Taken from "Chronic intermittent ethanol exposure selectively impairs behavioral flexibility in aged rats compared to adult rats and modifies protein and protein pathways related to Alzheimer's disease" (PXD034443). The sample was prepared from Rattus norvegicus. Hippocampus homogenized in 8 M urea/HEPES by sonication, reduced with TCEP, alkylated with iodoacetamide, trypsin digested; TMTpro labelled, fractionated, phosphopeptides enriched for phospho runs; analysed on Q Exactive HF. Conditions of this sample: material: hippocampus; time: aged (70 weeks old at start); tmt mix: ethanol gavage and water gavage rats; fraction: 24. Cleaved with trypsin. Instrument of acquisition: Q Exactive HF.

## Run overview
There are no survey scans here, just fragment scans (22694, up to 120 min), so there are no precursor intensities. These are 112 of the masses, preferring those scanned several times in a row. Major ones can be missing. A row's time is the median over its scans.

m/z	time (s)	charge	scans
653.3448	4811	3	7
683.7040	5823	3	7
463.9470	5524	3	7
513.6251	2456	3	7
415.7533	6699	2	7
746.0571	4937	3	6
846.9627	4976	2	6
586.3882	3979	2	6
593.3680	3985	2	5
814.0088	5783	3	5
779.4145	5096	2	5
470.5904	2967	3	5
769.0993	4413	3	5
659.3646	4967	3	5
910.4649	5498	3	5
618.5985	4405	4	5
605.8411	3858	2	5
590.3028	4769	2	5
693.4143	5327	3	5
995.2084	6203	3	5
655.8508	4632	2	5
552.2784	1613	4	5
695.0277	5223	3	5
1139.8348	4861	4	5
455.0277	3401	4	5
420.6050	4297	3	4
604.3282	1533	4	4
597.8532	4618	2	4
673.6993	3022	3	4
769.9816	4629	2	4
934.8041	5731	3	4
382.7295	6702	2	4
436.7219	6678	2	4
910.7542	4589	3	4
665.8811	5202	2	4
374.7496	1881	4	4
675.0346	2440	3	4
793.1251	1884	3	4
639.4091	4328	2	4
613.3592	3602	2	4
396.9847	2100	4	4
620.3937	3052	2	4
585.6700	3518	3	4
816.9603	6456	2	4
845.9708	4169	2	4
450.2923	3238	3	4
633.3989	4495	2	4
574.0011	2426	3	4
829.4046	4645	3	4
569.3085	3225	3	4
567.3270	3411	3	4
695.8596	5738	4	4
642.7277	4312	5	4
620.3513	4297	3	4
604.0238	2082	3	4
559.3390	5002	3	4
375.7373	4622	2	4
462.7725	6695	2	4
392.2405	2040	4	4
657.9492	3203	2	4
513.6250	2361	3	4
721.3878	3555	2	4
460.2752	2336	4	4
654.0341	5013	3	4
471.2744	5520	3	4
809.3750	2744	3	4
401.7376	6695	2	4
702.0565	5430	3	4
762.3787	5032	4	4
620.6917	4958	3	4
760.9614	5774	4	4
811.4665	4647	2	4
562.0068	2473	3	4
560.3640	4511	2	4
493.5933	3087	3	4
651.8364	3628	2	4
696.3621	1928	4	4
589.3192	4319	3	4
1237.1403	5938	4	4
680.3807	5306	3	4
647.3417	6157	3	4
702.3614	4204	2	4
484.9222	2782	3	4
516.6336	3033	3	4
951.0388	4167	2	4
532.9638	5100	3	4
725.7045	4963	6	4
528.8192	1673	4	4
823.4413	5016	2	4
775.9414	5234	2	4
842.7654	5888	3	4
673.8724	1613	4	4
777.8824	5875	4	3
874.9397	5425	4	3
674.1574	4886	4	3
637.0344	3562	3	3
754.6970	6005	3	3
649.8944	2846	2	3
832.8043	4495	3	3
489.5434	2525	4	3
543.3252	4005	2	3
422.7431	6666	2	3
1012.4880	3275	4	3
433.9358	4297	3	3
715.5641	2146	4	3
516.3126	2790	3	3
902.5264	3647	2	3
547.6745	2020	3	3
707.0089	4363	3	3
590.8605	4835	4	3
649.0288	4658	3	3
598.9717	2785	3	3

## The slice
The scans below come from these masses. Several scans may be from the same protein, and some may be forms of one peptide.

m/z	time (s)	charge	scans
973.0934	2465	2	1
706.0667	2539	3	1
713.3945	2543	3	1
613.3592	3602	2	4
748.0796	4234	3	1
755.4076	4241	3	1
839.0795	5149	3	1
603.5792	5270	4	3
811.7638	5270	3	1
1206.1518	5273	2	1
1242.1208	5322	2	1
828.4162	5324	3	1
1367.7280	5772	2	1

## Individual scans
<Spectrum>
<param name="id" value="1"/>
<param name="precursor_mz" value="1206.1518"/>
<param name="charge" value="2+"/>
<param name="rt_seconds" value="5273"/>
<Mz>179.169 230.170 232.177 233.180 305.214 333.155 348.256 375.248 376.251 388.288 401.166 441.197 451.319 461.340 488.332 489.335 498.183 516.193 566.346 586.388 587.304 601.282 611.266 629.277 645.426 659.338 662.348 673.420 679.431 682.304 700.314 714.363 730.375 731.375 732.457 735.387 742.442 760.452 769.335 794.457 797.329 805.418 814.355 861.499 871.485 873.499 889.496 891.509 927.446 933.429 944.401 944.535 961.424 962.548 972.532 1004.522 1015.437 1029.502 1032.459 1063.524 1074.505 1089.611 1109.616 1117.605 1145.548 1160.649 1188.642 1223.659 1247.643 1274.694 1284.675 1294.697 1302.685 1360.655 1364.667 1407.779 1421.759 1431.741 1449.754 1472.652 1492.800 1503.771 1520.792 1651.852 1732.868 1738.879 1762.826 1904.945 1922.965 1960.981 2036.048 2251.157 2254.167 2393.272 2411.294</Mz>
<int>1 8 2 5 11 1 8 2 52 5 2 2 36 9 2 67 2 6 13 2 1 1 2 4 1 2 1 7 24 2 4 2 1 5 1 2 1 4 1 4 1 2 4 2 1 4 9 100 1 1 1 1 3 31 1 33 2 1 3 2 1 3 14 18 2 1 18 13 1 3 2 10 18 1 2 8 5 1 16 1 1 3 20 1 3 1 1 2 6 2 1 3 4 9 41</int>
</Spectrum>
Annotation: tag ion (305.214), internal ANF (333.155), a1 (348.256), b1 (376.251), internal PSSE (401.166), internal PDLD (441.197), y1 (451.319), a2 (461.340), b2 (489.335), internal PSSED (516.193), y2 (566.346), b3 (586.388), internal PSSEDL (629.277), a4 (645.426), b4 (673.420), y3 (679.431), a5 (732.457), b5-H2O (742.442), b5 (760.452), y4 (794.457), a6 (861.499), b6-H2O (871.485), y5-H2O (873.499), b6 (889.496), y5 (891.509), y6-H2O (944.535), y6 (962.548), b7 (1004.522), a8 (1089.611), y7 (1109.616), b8 (1117.605), a9 (1160.649), b9 (1188.642), y8 (1223.659), a10 (1274.694), b10-H2O (1284.675), y9 (1294.697), b10 (1302.685), y10 (1407.779), a11 (1421.759), b11-H2O (1431.741), b11 (1449.754), a12 (1492.800), b12-NH3 (1503.771), b12 (1520.792), y12 (1651.852), b14 (1732.868), y13 (1738.879), y15-H2O (1904.945), y15 (1922.965), b16 (1960.981), y16 (2036.048), parent (2411.294)
Possible sequences:
1) (tmtpro)-ALPSSEDLANFAPDLDK(tmtpro): almost certain, 99%

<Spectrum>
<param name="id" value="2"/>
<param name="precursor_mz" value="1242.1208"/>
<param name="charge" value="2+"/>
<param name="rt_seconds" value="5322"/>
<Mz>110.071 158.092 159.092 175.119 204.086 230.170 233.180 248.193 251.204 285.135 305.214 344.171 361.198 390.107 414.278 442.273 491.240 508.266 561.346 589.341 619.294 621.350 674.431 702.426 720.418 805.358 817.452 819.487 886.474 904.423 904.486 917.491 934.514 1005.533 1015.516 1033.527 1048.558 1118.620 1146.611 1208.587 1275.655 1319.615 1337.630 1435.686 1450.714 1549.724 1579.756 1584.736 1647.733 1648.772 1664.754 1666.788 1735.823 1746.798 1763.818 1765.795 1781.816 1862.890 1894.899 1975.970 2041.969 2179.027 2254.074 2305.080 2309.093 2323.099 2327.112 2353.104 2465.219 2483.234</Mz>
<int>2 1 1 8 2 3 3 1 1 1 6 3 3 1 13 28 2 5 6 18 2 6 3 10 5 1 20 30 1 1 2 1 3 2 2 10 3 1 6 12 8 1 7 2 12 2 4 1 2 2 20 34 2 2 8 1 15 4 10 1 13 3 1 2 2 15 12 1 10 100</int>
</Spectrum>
Annotation: immonium H (110.071), y1-NH3 (158.092), immonium W (159.092), y1 (175.119), tag ion (305.214), y2-NH3 (344.171), y2 (361.198), internal C(cam)ND (390.107), a1 (414.278), b1 (442.273), y3-NH3 (491.240), y3 (508.266), a2 (561.346), b2 (589.341), y4 (621.350), a3 (674.431), b3 (702.426), y5 (720.418), b4 (817.452), y6 (819.487), b5-H2O (886.474), b5 (904.486), y7-NH3 (917.491), y7 (934.514), a6 (1005.533), b6-H2O (1015.516), b6 (1033.527), y8 (1048.558), a7 (1118.620), b7 (1146.611), y9 (1208.587), b8 (1275.655), y10-H2O (1319.615), y10 (1337.630), b9 (1435.686), y11 (1450.714), b10 (1549.724), y12 (1579.756), b11-NH3 (1647.733), y13-H2O (1648.772), b11 (1664.754), y13 (1666.788), a12 (1735.823), b12-NH3 (1746.798), b12 (1763.818), y14 (1781.816), b13 (1862.890), y15 (1894.899), b14 (1975.970), y16 (2041.969), parent (2483.234)
Possible sequences:
1) (tmtpro)-HFIDSELEC(cam)NDVVLFWR: almost certain, 99%
Probably co-isolated: (tmtpro)-FGSNGEGNGQFNAPTGVAVDSNGNIIVADWGNSR/3 at m/z 1242.60, with y5 (619.294), y7 (805.358), y8 (904.423), b13 (1584.736)

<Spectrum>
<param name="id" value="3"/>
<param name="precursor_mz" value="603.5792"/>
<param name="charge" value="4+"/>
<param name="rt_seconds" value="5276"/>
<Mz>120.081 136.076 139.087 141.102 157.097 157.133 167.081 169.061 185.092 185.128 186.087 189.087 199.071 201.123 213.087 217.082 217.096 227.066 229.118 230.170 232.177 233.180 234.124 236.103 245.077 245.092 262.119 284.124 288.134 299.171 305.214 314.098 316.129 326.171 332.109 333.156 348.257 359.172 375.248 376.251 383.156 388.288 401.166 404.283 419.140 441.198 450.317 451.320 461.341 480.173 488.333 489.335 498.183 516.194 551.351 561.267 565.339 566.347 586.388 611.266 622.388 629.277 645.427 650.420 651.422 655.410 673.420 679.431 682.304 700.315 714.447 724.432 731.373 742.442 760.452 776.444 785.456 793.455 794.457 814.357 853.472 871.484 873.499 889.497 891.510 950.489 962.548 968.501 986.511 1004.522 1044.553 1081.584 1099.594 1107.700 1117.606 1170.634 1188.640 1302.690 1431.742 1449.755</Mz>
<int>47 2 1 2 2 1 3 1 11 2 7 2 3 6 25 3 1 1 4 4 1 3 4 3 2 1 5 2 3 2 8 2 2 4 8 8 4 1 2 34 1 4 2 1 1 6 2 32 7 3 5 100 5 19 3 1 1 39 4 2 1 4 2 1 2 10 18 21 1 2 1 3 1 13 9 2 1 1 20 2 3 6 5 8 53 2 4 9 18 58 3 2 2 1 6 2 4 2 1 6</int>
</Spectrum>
Same neutral mass as scan 1, at another charge and at about the same time. Recurring here: that scan's b10, b11, y1, y2, y3, y4, y5 and y6.
Annotation: immonium F (120.081), internal PS-CO (157.097), internal LA-CO (157.133), internal PS-H2O (167.081), internal PS (185.092), internal LA (185.128), internal AN (186.087), internal SE-CO (189.087), internal SE-H2O (199.071), internal DL-CO (201.123), internal PD (213.087), internal SE (217.082), internal ED-H2O (227.066), internal DL (229.118), internal NF-CO (234.124), internal ED (245.077), internal NF (262.119), internal APD (284.124), internal LAN (299.171), tag ion (305.214), internal SED-H2O (314.098), internal PDL (326.171), internal SED (332.109), internal ANF (333.156), a1 (348.257), b1 (376.251), internal PSSE (401.166), internal SSED (419.140), internal PDLD (441.198), y1 (451.320), a2 (461.341), b2 (489.335), internal PSSED (516.194), y2 (566.347), b3 (586.388), internal PSSEDL (629.277), a4 (645.427), b4-H2O (655.410), b4 (673.420), y3 (679.431), b5-H2O (742.442), b5 (760.452), y4-H2O (776.444), y4 (794.457), b6-H2O (871.484), y5-H2O (873.499), b6 (889.497), y5 (891.510), y6 (962.548), b7-H2O (986.511), b7 (1004.522), b8-H2O (1099.594), b8 (1117.606), b9-H2O (1170.634), b9 (1188.640), b10 (1302.690), b11-H2O (1431.742), b11 (1449.755)
Possible sequences:
1) (tmtpro)-ALPSSEDLANFAPDLDK(tmtpro): almost certain, 99%

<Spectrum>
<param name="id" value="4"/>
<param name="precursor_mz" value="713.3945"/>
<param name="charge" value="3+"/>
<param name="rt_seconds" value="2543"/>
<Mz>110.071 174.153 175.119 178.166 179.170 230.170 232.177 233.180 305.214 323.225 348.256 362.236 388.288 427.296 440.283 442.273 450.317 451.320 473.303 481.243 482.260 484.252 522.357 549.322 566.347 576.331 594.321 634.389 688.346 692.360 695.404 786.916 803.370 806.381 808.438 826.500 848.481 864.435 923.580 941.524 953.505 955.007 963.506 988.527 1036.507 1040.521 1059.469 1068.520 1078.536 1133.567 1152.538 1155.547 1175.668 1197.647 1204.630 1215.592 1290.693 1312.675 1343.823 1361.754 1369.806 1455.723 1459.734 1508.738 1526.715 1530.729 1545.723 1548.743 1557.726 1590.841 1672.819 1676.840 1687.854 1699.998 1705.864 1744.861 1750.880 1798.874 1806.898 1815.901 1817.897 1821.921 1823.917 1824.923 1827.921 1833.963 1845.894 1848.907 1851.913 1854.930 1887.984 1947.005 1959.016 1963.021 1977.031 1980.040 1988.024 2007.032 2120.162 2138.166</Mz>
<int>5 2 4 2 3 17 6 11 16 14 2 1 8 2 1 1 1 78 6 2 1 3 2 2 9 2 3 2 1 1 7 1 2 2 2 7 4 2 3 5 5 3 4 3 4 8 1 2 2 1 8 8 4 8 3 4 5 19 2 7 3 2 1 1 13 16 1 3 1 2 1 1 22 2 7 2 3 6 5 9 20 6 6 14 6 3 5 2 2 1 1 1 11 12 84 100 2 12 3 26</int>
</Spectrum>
Annotation: immonium H (110.071), tag ion (305.214), b1 (362.236), y1 (451.320), y5++ (482.260), y2-NH3 (549.322), y2 (566.347), y3-H2O (695.404), b8++ (786.916), y4 (826.500), b3 (923.580), y5 (963.506), y6 (1078.536), b5 (1175.668), y7 (1215.592), b6 (1312.675), b9 (1687.854), parent (2138.166)
Possible sequences:
1) (tmtpro)-GK(tmtpro)EHDDIFDK(tmtpro) + a sodium ion in place of a proton (+21.982 Da) (site open): highly likely, 90%

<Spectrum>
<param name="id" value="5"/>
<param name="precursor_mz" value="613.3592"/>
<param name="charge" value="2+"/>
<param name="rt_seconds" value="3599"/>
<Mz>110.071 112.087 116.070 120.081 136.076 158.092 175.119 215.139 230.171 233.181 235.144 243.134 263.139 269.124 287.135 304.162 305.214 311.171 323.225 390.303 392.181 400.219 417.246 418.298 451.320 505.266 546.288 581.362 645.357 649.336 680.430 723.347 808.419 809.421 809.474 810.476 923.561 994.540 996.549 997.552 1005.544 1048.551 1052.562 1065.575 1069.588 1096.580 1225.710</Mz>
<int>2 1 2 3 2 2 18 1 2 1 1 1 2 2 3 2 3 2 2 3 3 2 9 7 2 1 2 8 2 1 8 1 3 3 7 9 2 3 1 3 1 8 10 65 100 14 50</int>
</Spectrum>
Annotation: immonium R-NH3 (112.087), immonium Y (136.076), y1-NH3 (158.092), y1 (175.119), y2-NH3 (287.135), y2 (304.162), tag ion (305.214), a1 (390.303), internal YVE (392.181), y3-NH3 (400.219), y3 (417.246), b1 (418.298), internal YVEI (505.266), y4 (546.288), b2 (581.362), y5 (645.357), b3 (680.430), y6 (808.419), b4 (809.474), parent (1225.710)
Possible sequences:
1) (tmtpro)-IYVEIER: almost certain, 99%

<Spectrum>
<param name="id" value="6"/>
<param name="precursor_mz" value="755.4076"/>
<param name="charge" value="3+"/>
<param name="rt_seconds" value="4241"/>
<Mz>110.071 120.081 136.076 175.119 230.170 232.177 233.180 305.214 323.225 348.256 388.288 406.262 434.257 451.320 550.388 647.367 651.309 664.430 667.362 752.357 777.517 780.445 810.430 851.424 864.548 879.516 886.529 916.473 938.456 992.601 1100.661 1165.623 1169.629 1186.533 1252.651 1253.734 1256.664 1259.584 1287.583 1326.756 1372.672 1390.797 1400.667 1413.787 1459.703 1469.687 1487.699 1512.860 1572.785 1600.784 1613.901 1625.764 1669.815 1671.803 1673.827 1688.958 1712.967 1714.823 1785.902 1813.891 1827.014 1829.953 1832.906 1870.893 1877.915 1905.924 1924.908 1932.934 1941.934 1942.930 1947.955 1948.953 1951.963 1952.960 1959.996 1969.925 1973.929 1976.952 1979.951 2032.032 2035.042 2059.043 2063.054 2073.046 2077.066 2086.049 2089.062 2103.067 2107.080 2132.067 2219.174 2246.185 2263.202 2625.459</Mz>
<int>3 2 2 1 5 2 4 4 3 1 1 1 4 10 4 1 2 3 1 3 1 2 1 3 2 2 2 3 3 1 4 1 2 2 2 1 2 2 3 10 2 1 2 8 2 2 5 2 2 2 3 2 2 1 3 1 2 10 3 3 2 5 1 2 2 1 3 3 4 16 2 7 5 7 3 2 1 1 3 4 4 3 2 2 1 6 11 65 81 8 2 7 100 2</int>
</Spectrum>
Annotation: tag ion (305.214), a1 (406.262), b1 (434.257), y1 (451.320), y2 (550.388), b3 (651.309), y3 (664.430), b4 (752.357), y4 (777.517), b5 (851.424), y5 (864.548), b6 (938.456), b8 (1186.533), a9 (1259.584), b9 (1287.583), y9 (1326.756), a10 (1372.672), b10 (1400.667), y10 (1413.787), a11 (1459.703), b11-H2O (1469.687), b11 (1487.699), y11 (1512.860), a12 (1572.785), b12 (1600.784), y12 (1613.901), b13 (1714.823), a14 (1785.902), b14 (1813.891)
Possible sequences:
1) (tmtpro)-EGC(cam)TVSPETISLNVK(tmtpro) and a sodium ion in place of a proton (+21.982 Da), position not fixed by the fragments: highly likely, 90%

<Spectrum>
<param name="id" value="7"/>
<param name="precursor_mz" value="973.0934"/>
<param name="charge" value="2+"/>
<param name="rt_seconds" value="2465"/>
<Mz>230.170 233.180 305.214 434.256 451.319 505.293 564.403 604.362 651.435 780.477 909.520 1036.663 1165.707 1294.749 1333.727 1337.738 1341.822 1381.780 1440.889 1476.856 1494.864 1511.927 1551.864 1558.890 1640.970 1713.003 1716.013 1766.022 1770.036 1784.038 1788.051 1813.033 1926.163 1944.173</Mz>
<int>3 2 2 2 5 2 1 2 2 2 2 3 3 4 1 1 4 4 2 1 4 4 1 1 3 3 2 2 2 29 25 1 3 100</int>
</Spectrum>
Annotation: tag ion (305.214), b1 (434.256), y1 (451.319), b2 (505.293), y2 (564.403), b3 (604.362), y3 (651.435), y4 (780.477), y5 (909.520), b4 (1036.663), b5 (1165.707), b6 (1294.749), y6 (1341.822), b7 (1381.780), y7 (1440.889), b8-H2O (1476.856), b8 (1494.864), y8 (1511.927)
Possible sequences:
1) (tmtpro)-EAVK(tmtpro)EESIK(tmtpro): almost certain, 99%

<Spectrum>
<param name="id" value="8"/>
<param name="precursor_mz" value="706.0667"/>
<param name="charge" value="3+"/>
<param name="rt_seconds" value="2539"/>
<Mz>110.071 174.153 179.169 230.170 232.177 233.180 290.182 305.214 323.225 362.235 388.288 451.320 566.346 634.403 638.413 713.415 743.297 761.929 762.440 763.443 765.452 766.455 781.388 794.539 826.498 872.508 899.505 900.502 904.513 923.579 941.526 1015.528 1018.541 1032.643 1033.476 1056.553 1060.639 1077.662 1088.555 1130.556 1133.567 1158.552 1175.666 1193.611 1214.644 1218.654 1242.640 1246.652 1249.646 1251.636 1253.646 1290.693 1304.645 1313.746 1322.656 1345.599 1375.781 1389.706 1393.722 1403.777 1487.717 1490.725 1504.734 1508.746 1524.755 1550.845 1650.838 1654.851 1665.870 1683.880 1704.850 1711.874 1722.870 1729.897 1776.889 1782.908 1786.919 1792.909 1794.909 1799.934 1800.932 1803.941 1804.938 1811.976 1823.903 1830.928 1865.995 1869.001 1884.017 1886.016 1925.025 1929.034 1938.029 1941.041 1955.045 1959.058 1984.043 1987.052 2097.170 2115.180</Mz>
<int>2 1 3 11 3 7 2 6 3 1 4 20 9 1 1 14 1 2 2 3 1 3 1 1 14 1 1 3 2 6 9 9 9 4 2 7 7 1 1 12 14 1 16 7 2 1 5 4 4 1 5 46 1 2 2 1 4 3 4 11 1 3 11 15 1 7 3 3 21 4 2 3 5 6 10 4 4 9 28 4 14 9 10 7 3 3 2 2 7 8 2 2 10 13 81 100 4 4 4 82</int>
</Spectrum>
Compared with scan 4, this peptide measures about 21.98 Da lighter. Recurring here: scan 4's b1, b3, b5, y1, y2 and y4. Shifted by that mass: scan 4's b6 to 1290.693, b9 to 1665.870, y5 to 941.526, y6 to 1056.553, y7 to 1193.611.
Annotation: immonium H (110.071), tag ion (305.214), b1 (362.235), y1 (451.320), y2 (566.346), y3 (713.415), b2 (794.539), y4 (826.498), b3 (923.579), y5 (941.526), a4 (1032.643), y6 (1056.553), b4 (1060.639), b5 (1175.666), y7 (1193.611), b6 (1290.693), y8-H2O (1304.645), y8 (1322.656), a7 (1375.781), b7 (1403.777), b8 (1550.845), b9 (1665.870)
Possible sequences:
1) (tmtpro)-GK(tmtpro)EHDDIFDK(tmtpro): almost certain, 99%

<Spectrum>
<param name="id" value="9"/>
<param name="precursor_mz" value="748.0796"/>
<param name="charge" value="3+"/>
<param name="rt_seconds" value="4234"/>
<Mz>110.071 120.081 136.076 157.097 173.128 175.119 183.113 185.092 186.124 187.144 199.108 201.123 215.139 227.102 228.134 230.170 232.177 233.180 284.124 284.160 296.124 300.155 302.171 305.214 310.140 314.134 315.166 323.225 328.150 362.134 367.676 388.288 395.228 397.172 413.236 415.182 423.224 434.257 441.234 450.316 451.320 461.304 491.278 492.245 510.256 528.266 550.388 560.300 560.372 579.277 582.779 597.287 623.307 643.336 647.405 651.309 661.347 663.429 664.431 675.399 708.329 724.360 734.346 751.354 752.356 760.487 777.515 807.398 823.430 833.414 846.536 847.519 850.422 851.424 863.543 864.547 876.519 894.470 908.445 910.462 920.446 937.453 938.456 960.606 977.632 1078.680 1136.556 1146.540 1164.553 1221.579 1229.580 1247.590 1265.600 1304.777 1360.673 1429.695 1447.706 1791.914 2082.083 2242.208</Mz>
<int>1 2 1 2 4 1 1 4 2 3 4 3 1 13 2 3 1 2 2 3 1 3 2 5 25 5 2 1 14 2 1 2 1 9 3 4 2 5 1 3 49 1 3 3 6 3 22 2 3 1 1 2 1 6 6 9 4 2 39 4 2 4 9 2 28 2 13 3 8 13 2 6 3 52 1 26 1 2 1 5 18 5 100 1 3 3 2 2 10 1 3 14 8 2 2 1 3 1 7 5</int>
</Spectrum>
Relative to scan 6, the neutral mass is about 21.98 Da lighter. Recurring here: that scan's b4, b5, b6, y1, y2, y3, y4 and y5. Moved by the same mass: that scan's b8 to 1164.553, b9 to 1265.600, b14 to 1791.914, y9 to 1304.777.
Annotation: internal SP-CO (157.097), internal TV-CO (173.128), internal TV-H2O (183.113), internal SP (185.092), internal TI-CO (187.144), internal PE-CO (199.108), internal TV (201.123), internal TI (215.139), internal PE (227.102), internal LN (228.134), internal VSP (284.160), internal SPE-H2O (296.124), internal TIS (302.171), tag ion (305.214), internal PET-H2O (310.140), internal SPE (314.134), internal SLN (315.166), internal PET (328.150), internal SPET (415.182), b1 (434.257), internal PETI (441.234), y1 (451.320), b2 (491.278), internal PETIS (528.266), y2 (550.388), y3-NH3 (647.405), b3 (651.309), y3 (664.431), a4 (724.360), b4-H2O (734.346), b4 (752.356), y4-NH3 (760.487), y4 (777.515), a5 (823.430), b5-H2O (833.414), y5-H2O (846.536), y5-NH3 (847.519), b5 (851.424), y5 (864.547), a6 (910.462), b6-H2O (920.446), b6 (938.456), y6-NH3 (960.606), y6 (977.632), y7 (1078.680), a8 (1136.556), b8-H2O (1146.540), b8 (1164.553), b9-H2O (1247.590), b9 (1265.600), y9 (1304.777), b10-H2O (1360.673), b11-H2O (1447.706), b14 (1791.914)
Possible sequences:
1) (tmtpro)-EGC(cam)TVSPETISLNVK(tmtpro): almost certain, 99%

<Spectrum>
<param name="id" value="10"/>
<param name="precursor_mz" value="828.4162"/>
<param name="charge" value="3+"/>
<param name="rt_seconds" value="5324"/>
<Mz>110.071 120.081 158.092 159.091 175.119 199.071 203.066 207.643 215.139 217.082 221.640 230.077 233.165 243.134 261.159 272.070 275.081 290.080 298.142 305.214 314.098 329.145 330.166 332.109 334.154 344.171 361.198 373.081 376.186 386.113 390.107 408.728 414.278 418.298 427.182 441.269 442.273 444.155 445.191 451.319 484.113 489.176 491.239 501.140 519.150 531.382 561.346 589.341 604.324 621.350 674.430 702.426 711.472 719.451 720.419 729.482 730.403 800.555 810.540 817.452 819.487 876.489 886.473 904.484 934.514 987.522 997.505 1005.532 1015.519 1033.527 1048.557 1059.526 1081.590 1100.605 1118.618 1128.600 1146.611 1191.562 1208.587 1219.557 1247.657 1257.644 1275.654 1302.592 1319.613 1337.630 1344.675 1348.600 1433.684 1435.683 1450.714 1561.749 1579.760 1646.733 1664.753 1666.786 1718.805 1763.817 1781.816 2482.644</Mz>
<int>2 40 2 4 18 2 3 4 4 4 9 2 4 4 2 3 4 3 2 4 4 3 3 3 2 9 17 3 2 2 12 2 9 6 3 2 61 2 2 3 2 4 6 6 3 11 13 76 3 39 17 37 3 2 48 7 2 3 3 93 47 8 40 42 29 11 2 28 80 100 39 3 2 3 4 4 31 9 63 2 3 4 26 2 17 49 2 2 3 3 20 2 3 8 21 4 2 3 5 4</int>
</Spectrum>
Same neutral mass as scan 2, at another charge and at about the same time. The peaks in common include that scan's y7, y8, y9, y10, y11, y12, y13 and y14.
Annotation: immonium H (110.071), immonium F (120.081), y1-NH3 (158.092), immonium W (159.091), y1 (175.119), internal SE-H2O (199.071), internal DS (203.066), internal EL-CO (215.139), internal SE (217.082), b1++ (221.640), internal ND (230.077), internal FI-CO (233.165), internal EL (243.134), internal FI (261.159), internal EC(cam)-H2O (272.070), internal C(cam)N (275.081), internal EC(cam) (290.080), tag ion (305.214), internal DSE-H2O (314.098), internal NDV (329.145), internal SEL (330.166), internal DSE (332.109), internal FW (334.154), y2-NH3 (344.171), y2 (361.198), internal FID (376.186), internal C(cam)ND (390.107), a1 (414.278), b1 (442.273), internal IDSE (445.191), internal C(cam)NDV (489.176), y3-NH3 (491.239), internal EC(cam)ND (519.150), a2 (561.346), b2 (589.341), y4-NH3 (604.324), y4 (621.350), a3 (674.430), b3 (702.426), y5 (720.419), b4 (817.452), y6 (819.487), a5 (876.489), b5-H2O (886.473), b5 (904.484), y7 (934.514), a6 (1005.532), b6-H2O (1015.519), b6 (1033.527), y8 (1048.557), a7 (1118.618), b7-H2O (1128.600), b7 (1146.611), y9-NH3 (1191.562), y9 (1208.587), a8 (1247.657), b8-H2O (1257.644), b8 (1275.654), y10-H2O (1319.613), y10 (1337.630), y11-NH3 (1433.684), b9 (1435.683), y11 (1450.714), y12-H2O (1561.749), y12 (1579.760), b11-H2O (1646.733), b11 (1664.753), y13 (1666.786), b12 (1763.817), y14 (1781.816)
Possible sequences:
1) (tmtpro)-HFIDSELEC(cam)NDVVLFWR: almost certain, 99%

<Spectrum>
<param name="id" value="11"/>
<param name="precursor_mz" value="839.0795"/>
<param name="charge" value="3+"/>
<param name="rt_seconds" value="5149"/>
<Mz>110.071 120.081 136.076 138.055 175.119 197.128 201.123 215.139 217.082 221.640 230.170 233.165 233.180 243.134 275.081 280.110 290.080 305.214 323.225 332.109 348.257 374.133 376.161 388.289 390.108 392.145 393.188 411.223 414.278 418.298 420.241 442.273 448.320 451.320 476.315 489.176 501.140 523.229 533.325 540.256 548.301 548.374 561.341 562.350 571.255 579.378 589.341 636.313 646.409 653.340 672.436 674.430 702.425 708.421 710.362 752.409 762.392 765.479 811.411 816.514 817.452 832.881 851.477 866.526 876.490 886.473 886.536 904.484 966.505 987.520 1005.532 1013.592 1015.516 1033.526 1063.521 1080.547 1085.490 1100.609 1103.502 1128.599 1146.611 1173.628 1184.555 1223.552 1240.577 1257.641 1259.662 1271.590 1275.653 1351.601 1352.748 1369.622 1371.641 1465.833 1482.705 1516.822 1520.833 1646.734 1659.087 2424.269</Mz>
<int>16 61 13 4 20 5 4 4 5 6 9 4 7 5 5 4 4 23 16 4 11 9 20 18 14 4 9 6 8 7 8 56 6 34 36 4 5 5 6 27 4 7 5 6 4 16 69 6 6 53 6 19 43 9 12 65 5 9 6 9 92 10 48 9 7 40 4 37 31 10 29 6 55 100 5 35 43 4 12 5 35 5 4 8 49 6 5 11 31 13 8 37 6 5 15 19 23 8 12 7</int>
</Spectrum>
Relative to scan 2, the neutral mass is about 31.99 Da heavier. Recurring here: scan 2's b2, b3, b4, b5, b6, b7, b8 and y1. Shifted by that mass: scan 2's y2 to 393.188, y3 to 540.256, y4 to 653.340, y5 to 752.409, y6 to 851.477.
Annotation: immonium H (110.071), immonium F (120.081), y1 (175.119), internal EL-CO (215.139), internal SE (217.082), b1++ (221.640), internal EL (243.134), internal C(cam)N (275.081), internal EC(cam) (290.080), tag ion (305.214), internal DSE (332.109), y2-NH3 (376.161), internal C(cam)ND (390.108), y2 (393.188), a1 (414.278), b1 (442.273), internal C(cam)NDV (489.176), y3-NH3 (523.229), y3 (540.256), a2 (561.341), b2 (589.341), y4-NH3 (636.313), y4 (653.340), a3 (674.430), b3 (702.425), y5 (752.409), b4 (817.452), b11++ (832.881), y6 (851.477), a5 (876.490), b5-H2O (886.473), b5 (904.484), y7 (966.505), a6 (1005.532), b6-H2O (1015.516), b6 (1033.526), y8-NH3 (1063.521), y8 (1080.547), b7-H2O (1128.599), b7 (1146.611), y9-NH3 (1223.552), y9 (1240.577), b8-H2O (1257.641), b8 (1275.653), y10-H2O (1351.601), y10 (1369.622), y11 (1482.705), b11-H2O (1646.734)
Possible sequences:
1) (tmtpro)-HFIDSELEC(cam)NDVVLFW(diox)R: highly likely, 90%

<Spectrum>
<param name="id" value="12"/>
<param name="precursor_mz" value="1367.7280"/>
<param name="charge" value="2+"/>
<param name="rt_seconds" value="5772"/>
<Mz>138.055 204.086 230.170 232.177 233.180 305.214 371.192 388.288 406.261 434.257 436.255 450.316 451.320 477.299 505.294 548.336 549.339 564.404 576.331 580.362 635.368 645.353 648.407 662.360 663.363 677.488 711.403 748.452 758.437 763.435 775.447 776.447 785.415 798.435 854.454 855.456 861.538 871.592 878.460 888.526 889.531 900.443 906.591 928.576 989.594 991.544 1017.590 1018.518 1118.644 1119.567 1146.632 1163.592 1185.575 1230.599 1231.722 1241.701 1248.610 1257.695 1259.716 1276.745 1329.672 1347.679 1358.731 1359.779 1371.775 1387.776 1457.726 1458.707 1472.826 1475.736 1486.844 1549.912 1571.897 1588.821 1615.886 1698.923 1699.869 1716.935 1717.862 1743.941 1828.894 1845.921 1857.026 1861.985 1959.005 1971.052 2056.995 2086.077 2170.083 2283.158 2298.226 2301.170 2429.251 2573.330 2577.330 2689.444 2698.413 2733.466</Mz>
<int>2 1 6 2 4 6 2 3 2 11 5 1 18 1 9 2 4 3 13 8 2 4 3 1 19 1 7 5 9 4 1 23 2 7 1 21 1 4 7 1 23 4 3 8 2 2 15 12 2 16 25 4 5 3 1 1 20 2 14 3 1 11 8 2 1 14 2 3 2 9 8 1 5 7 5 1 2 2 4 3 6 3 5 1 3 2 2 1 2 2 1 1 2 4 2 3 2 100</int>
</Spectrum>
Annotation: tag ion (305.214), internal LQE (371.192), a1 (406.261), b1 (434.257), y1 (451.320), a2 (477.299), b2 (505.294), a3 (548.336), b3 (576.331), y2 (580.362), a4 (635.368), b4-H2O (645.353), b4 (663.363), y3 (711.403), a5 (748.452), b5-H2O (758.437), b5 (776.447), y4 (798.435), y5 (855.456), a6 (861.538), b6 (889.531), a7 (989.594), b7 (1017.590), y6 (1018.518), a8 (1118.644), y7 (1119.567), b8 (1146.632), y8-H2O (1230.599), a9 (1231.722), b9-H2O (1241.701), y8 (1248.610), b9 (1259.716), y9-H2O (1329.672), y9 (1347.679), parent-H2O++ (1358.731), a10 (1359.779), b10 (1387.776), y10-H2O (1457.726), y10-NH3 (1458.707), y10 (1475.736), b11 (1486.844), y11 (1588.821), b12 (1615.886), b13-H2O (1698.923), b13 (1716.935), y12 (1717.862), y13-NH3 (1828.894), y13 (1845.921), b14-H2O (1861.985), y14 (1959.005)
Possible sequences:
1) (tmtpro)-EAASILQELQVETYGSMEK(tmtpro): almost certain, 99%

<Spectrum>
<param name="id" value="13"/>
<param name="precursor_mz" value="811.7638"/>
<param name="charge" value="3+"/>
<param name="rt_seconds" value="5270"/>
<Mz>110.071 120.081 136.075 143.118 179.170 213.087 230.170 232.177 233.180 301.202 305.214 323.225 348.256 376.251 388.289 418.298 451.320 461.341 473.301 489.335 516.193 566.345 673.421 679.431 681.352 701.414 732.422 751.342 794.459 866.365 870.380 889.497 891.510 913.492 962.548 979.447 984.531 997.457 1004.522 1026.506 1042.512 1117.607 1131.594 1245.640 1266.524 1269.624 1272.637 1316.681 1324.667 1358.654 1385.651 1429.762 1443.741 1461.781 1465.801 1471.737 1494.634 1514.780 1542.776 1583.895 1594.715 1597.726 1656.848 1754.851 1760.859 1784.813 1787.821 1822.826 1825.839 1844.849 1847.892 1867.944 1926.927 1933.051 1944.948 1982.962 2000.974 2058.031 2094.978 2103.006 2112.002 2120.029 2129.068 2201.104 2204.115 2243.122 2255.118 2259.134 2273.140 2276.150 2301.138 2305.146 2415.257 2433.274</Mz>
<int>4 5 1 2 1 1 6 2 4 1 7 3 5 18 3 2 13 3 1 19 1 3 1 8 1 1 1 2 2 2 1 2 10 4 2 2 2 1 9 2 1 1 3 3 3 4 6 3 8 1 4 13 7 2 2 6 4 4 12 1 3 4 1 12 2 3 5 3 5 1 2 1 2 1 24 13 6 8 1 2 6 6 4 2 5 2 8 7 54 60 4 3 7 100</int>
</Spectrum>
Annotation: no ion series assigned
Possible sequences: unidentified

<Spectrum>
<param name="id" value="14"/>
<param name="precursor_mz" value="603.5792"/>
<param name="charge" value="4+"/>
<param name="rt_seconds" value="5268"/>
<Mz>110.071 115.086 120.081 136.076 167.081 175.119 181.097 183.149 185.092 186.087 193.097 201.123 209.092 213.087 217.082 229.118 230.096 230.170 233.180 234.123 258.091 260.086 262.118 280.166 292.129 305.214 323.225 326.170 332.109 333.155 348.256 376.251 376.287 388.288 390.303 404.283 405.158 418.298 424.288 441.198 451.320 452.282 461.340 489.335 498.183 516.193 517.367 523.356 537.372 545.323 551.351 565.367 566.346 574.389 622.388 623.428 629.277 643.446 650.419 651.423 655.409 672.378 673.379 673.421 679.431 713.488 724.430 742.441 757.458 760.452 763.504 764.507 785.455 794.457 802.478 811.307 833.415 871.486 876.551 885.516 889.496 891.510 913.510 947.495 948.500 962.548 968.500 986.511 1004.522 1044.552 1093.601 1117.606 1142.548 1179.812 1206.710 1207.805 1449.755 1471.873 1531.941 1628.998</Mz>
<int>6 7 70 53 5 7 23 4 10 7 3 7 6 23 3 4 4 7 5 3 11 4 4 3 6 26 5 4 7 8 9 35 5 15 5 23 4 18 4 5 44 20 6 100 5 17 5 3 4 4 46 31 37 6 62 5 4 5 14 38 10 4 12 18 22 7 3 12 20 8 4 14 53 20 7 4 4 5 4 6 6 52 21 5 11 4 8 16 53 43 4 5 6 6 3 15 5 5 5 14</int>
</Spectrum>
The same precursor as scan 3 and at about the same time. Shared peaks include scan 3's b8, b11, y1, y2, y3, y4, y5 and y6.
Annotation: immonium F (120.081), tag ion (305.214), internal PDL (326.170), internal SED (332.109), internal ANF (333.155), a1 (348.256), b1 (376.251), internal PDLD (441.198), y1 (451.320), a2 (461.340), b2 (489.335), internal PSSED (516.193), y2 (566.346), internal PSSEDL (629.277), b4-H2O (655.409), b4 (673.421), y3 (679.431), b5-H2O (742.441), b5 (760.452), y4 (794.457), b6-H2O (871.486), b6 (889.496), y5 (891.510), y6 (962.548), b7-H2O (986.511), b7 (1004.522), b8 (1117.606), b11 (1449.755)
Possible sequences:
1) (tmtpro)-ALPSSEDLANFAPDLDK(tmtpro): almost certain, 99%

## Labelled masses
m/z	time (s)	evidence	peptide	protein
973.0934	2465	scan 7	(tmtpro)-EAVK(tmtpro)EESIK(tmtpro)	Opa1
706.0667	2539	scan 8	(tmtpro)-GK(tmtpro)EHDDIFDK(tmtpro)	Opa1
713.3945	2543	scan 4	(tmtpro)-GK(tmtpro)EHDDIFDK(tmtpro), carrying a sodium ion in place of a proton (+21.982 Da) at an undetermined site	Opa1
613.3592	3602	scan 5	(tmtpro)-IYVEIER	Psmd12
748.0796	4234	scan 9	(tmtpro)-EGC(cam)TVSPETISLNVK(tmtpro)	Opa1
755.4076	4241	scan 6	(tmtpro)-EGC(cam)TVSPETISLNVK(tmtpro), carrying a sodium ion in place of a proton (+21.982 Da) at an undetermined site	Opa1
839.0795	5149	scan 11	(tmtpro)-HFIDSELEC(cam)NDVVLFW(diox)R	Opa1
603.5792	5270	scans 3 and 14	(tmtpro)-ALPSSEDLANFAPDLDK(tmtpro)	Opa1
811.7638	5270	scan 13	unknown	-
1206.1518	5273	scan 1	(tmtpro)-ALPSSEDLANFAPDLDK(tmtpro)	Opa1
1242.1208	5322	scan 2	(tmtpro)-HFIDSELEC(cam)NDVVLFWR	Opa1
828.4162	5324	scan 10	(tmtpro)-HFIDSELEC(cam)NDVVLFWR	Opa1
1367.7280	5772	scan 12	(tmtpro)-EAASILQELQVETYGSMEK(tmtpro)	Psmd12

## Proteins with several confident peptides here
- Scans 1, 2, 3, 4, 6, 7, 8, 9, 10, 11 and 14: 5 peptides of Dynamin-like GTPase OPA1, mitochondrial (Opa1, Q2TA68). These scans cover residues 155-171, 373-387, 690-699, 702-710 and 866-882 of its 960 residues.
- Scans 5 and 12: 2 peptides of 26S proteasome non-ATPase regulatory subunit 12 (Psmd12, Q5XIC6). These scans cover residues 136-142 and 161-179 of its 456 residues.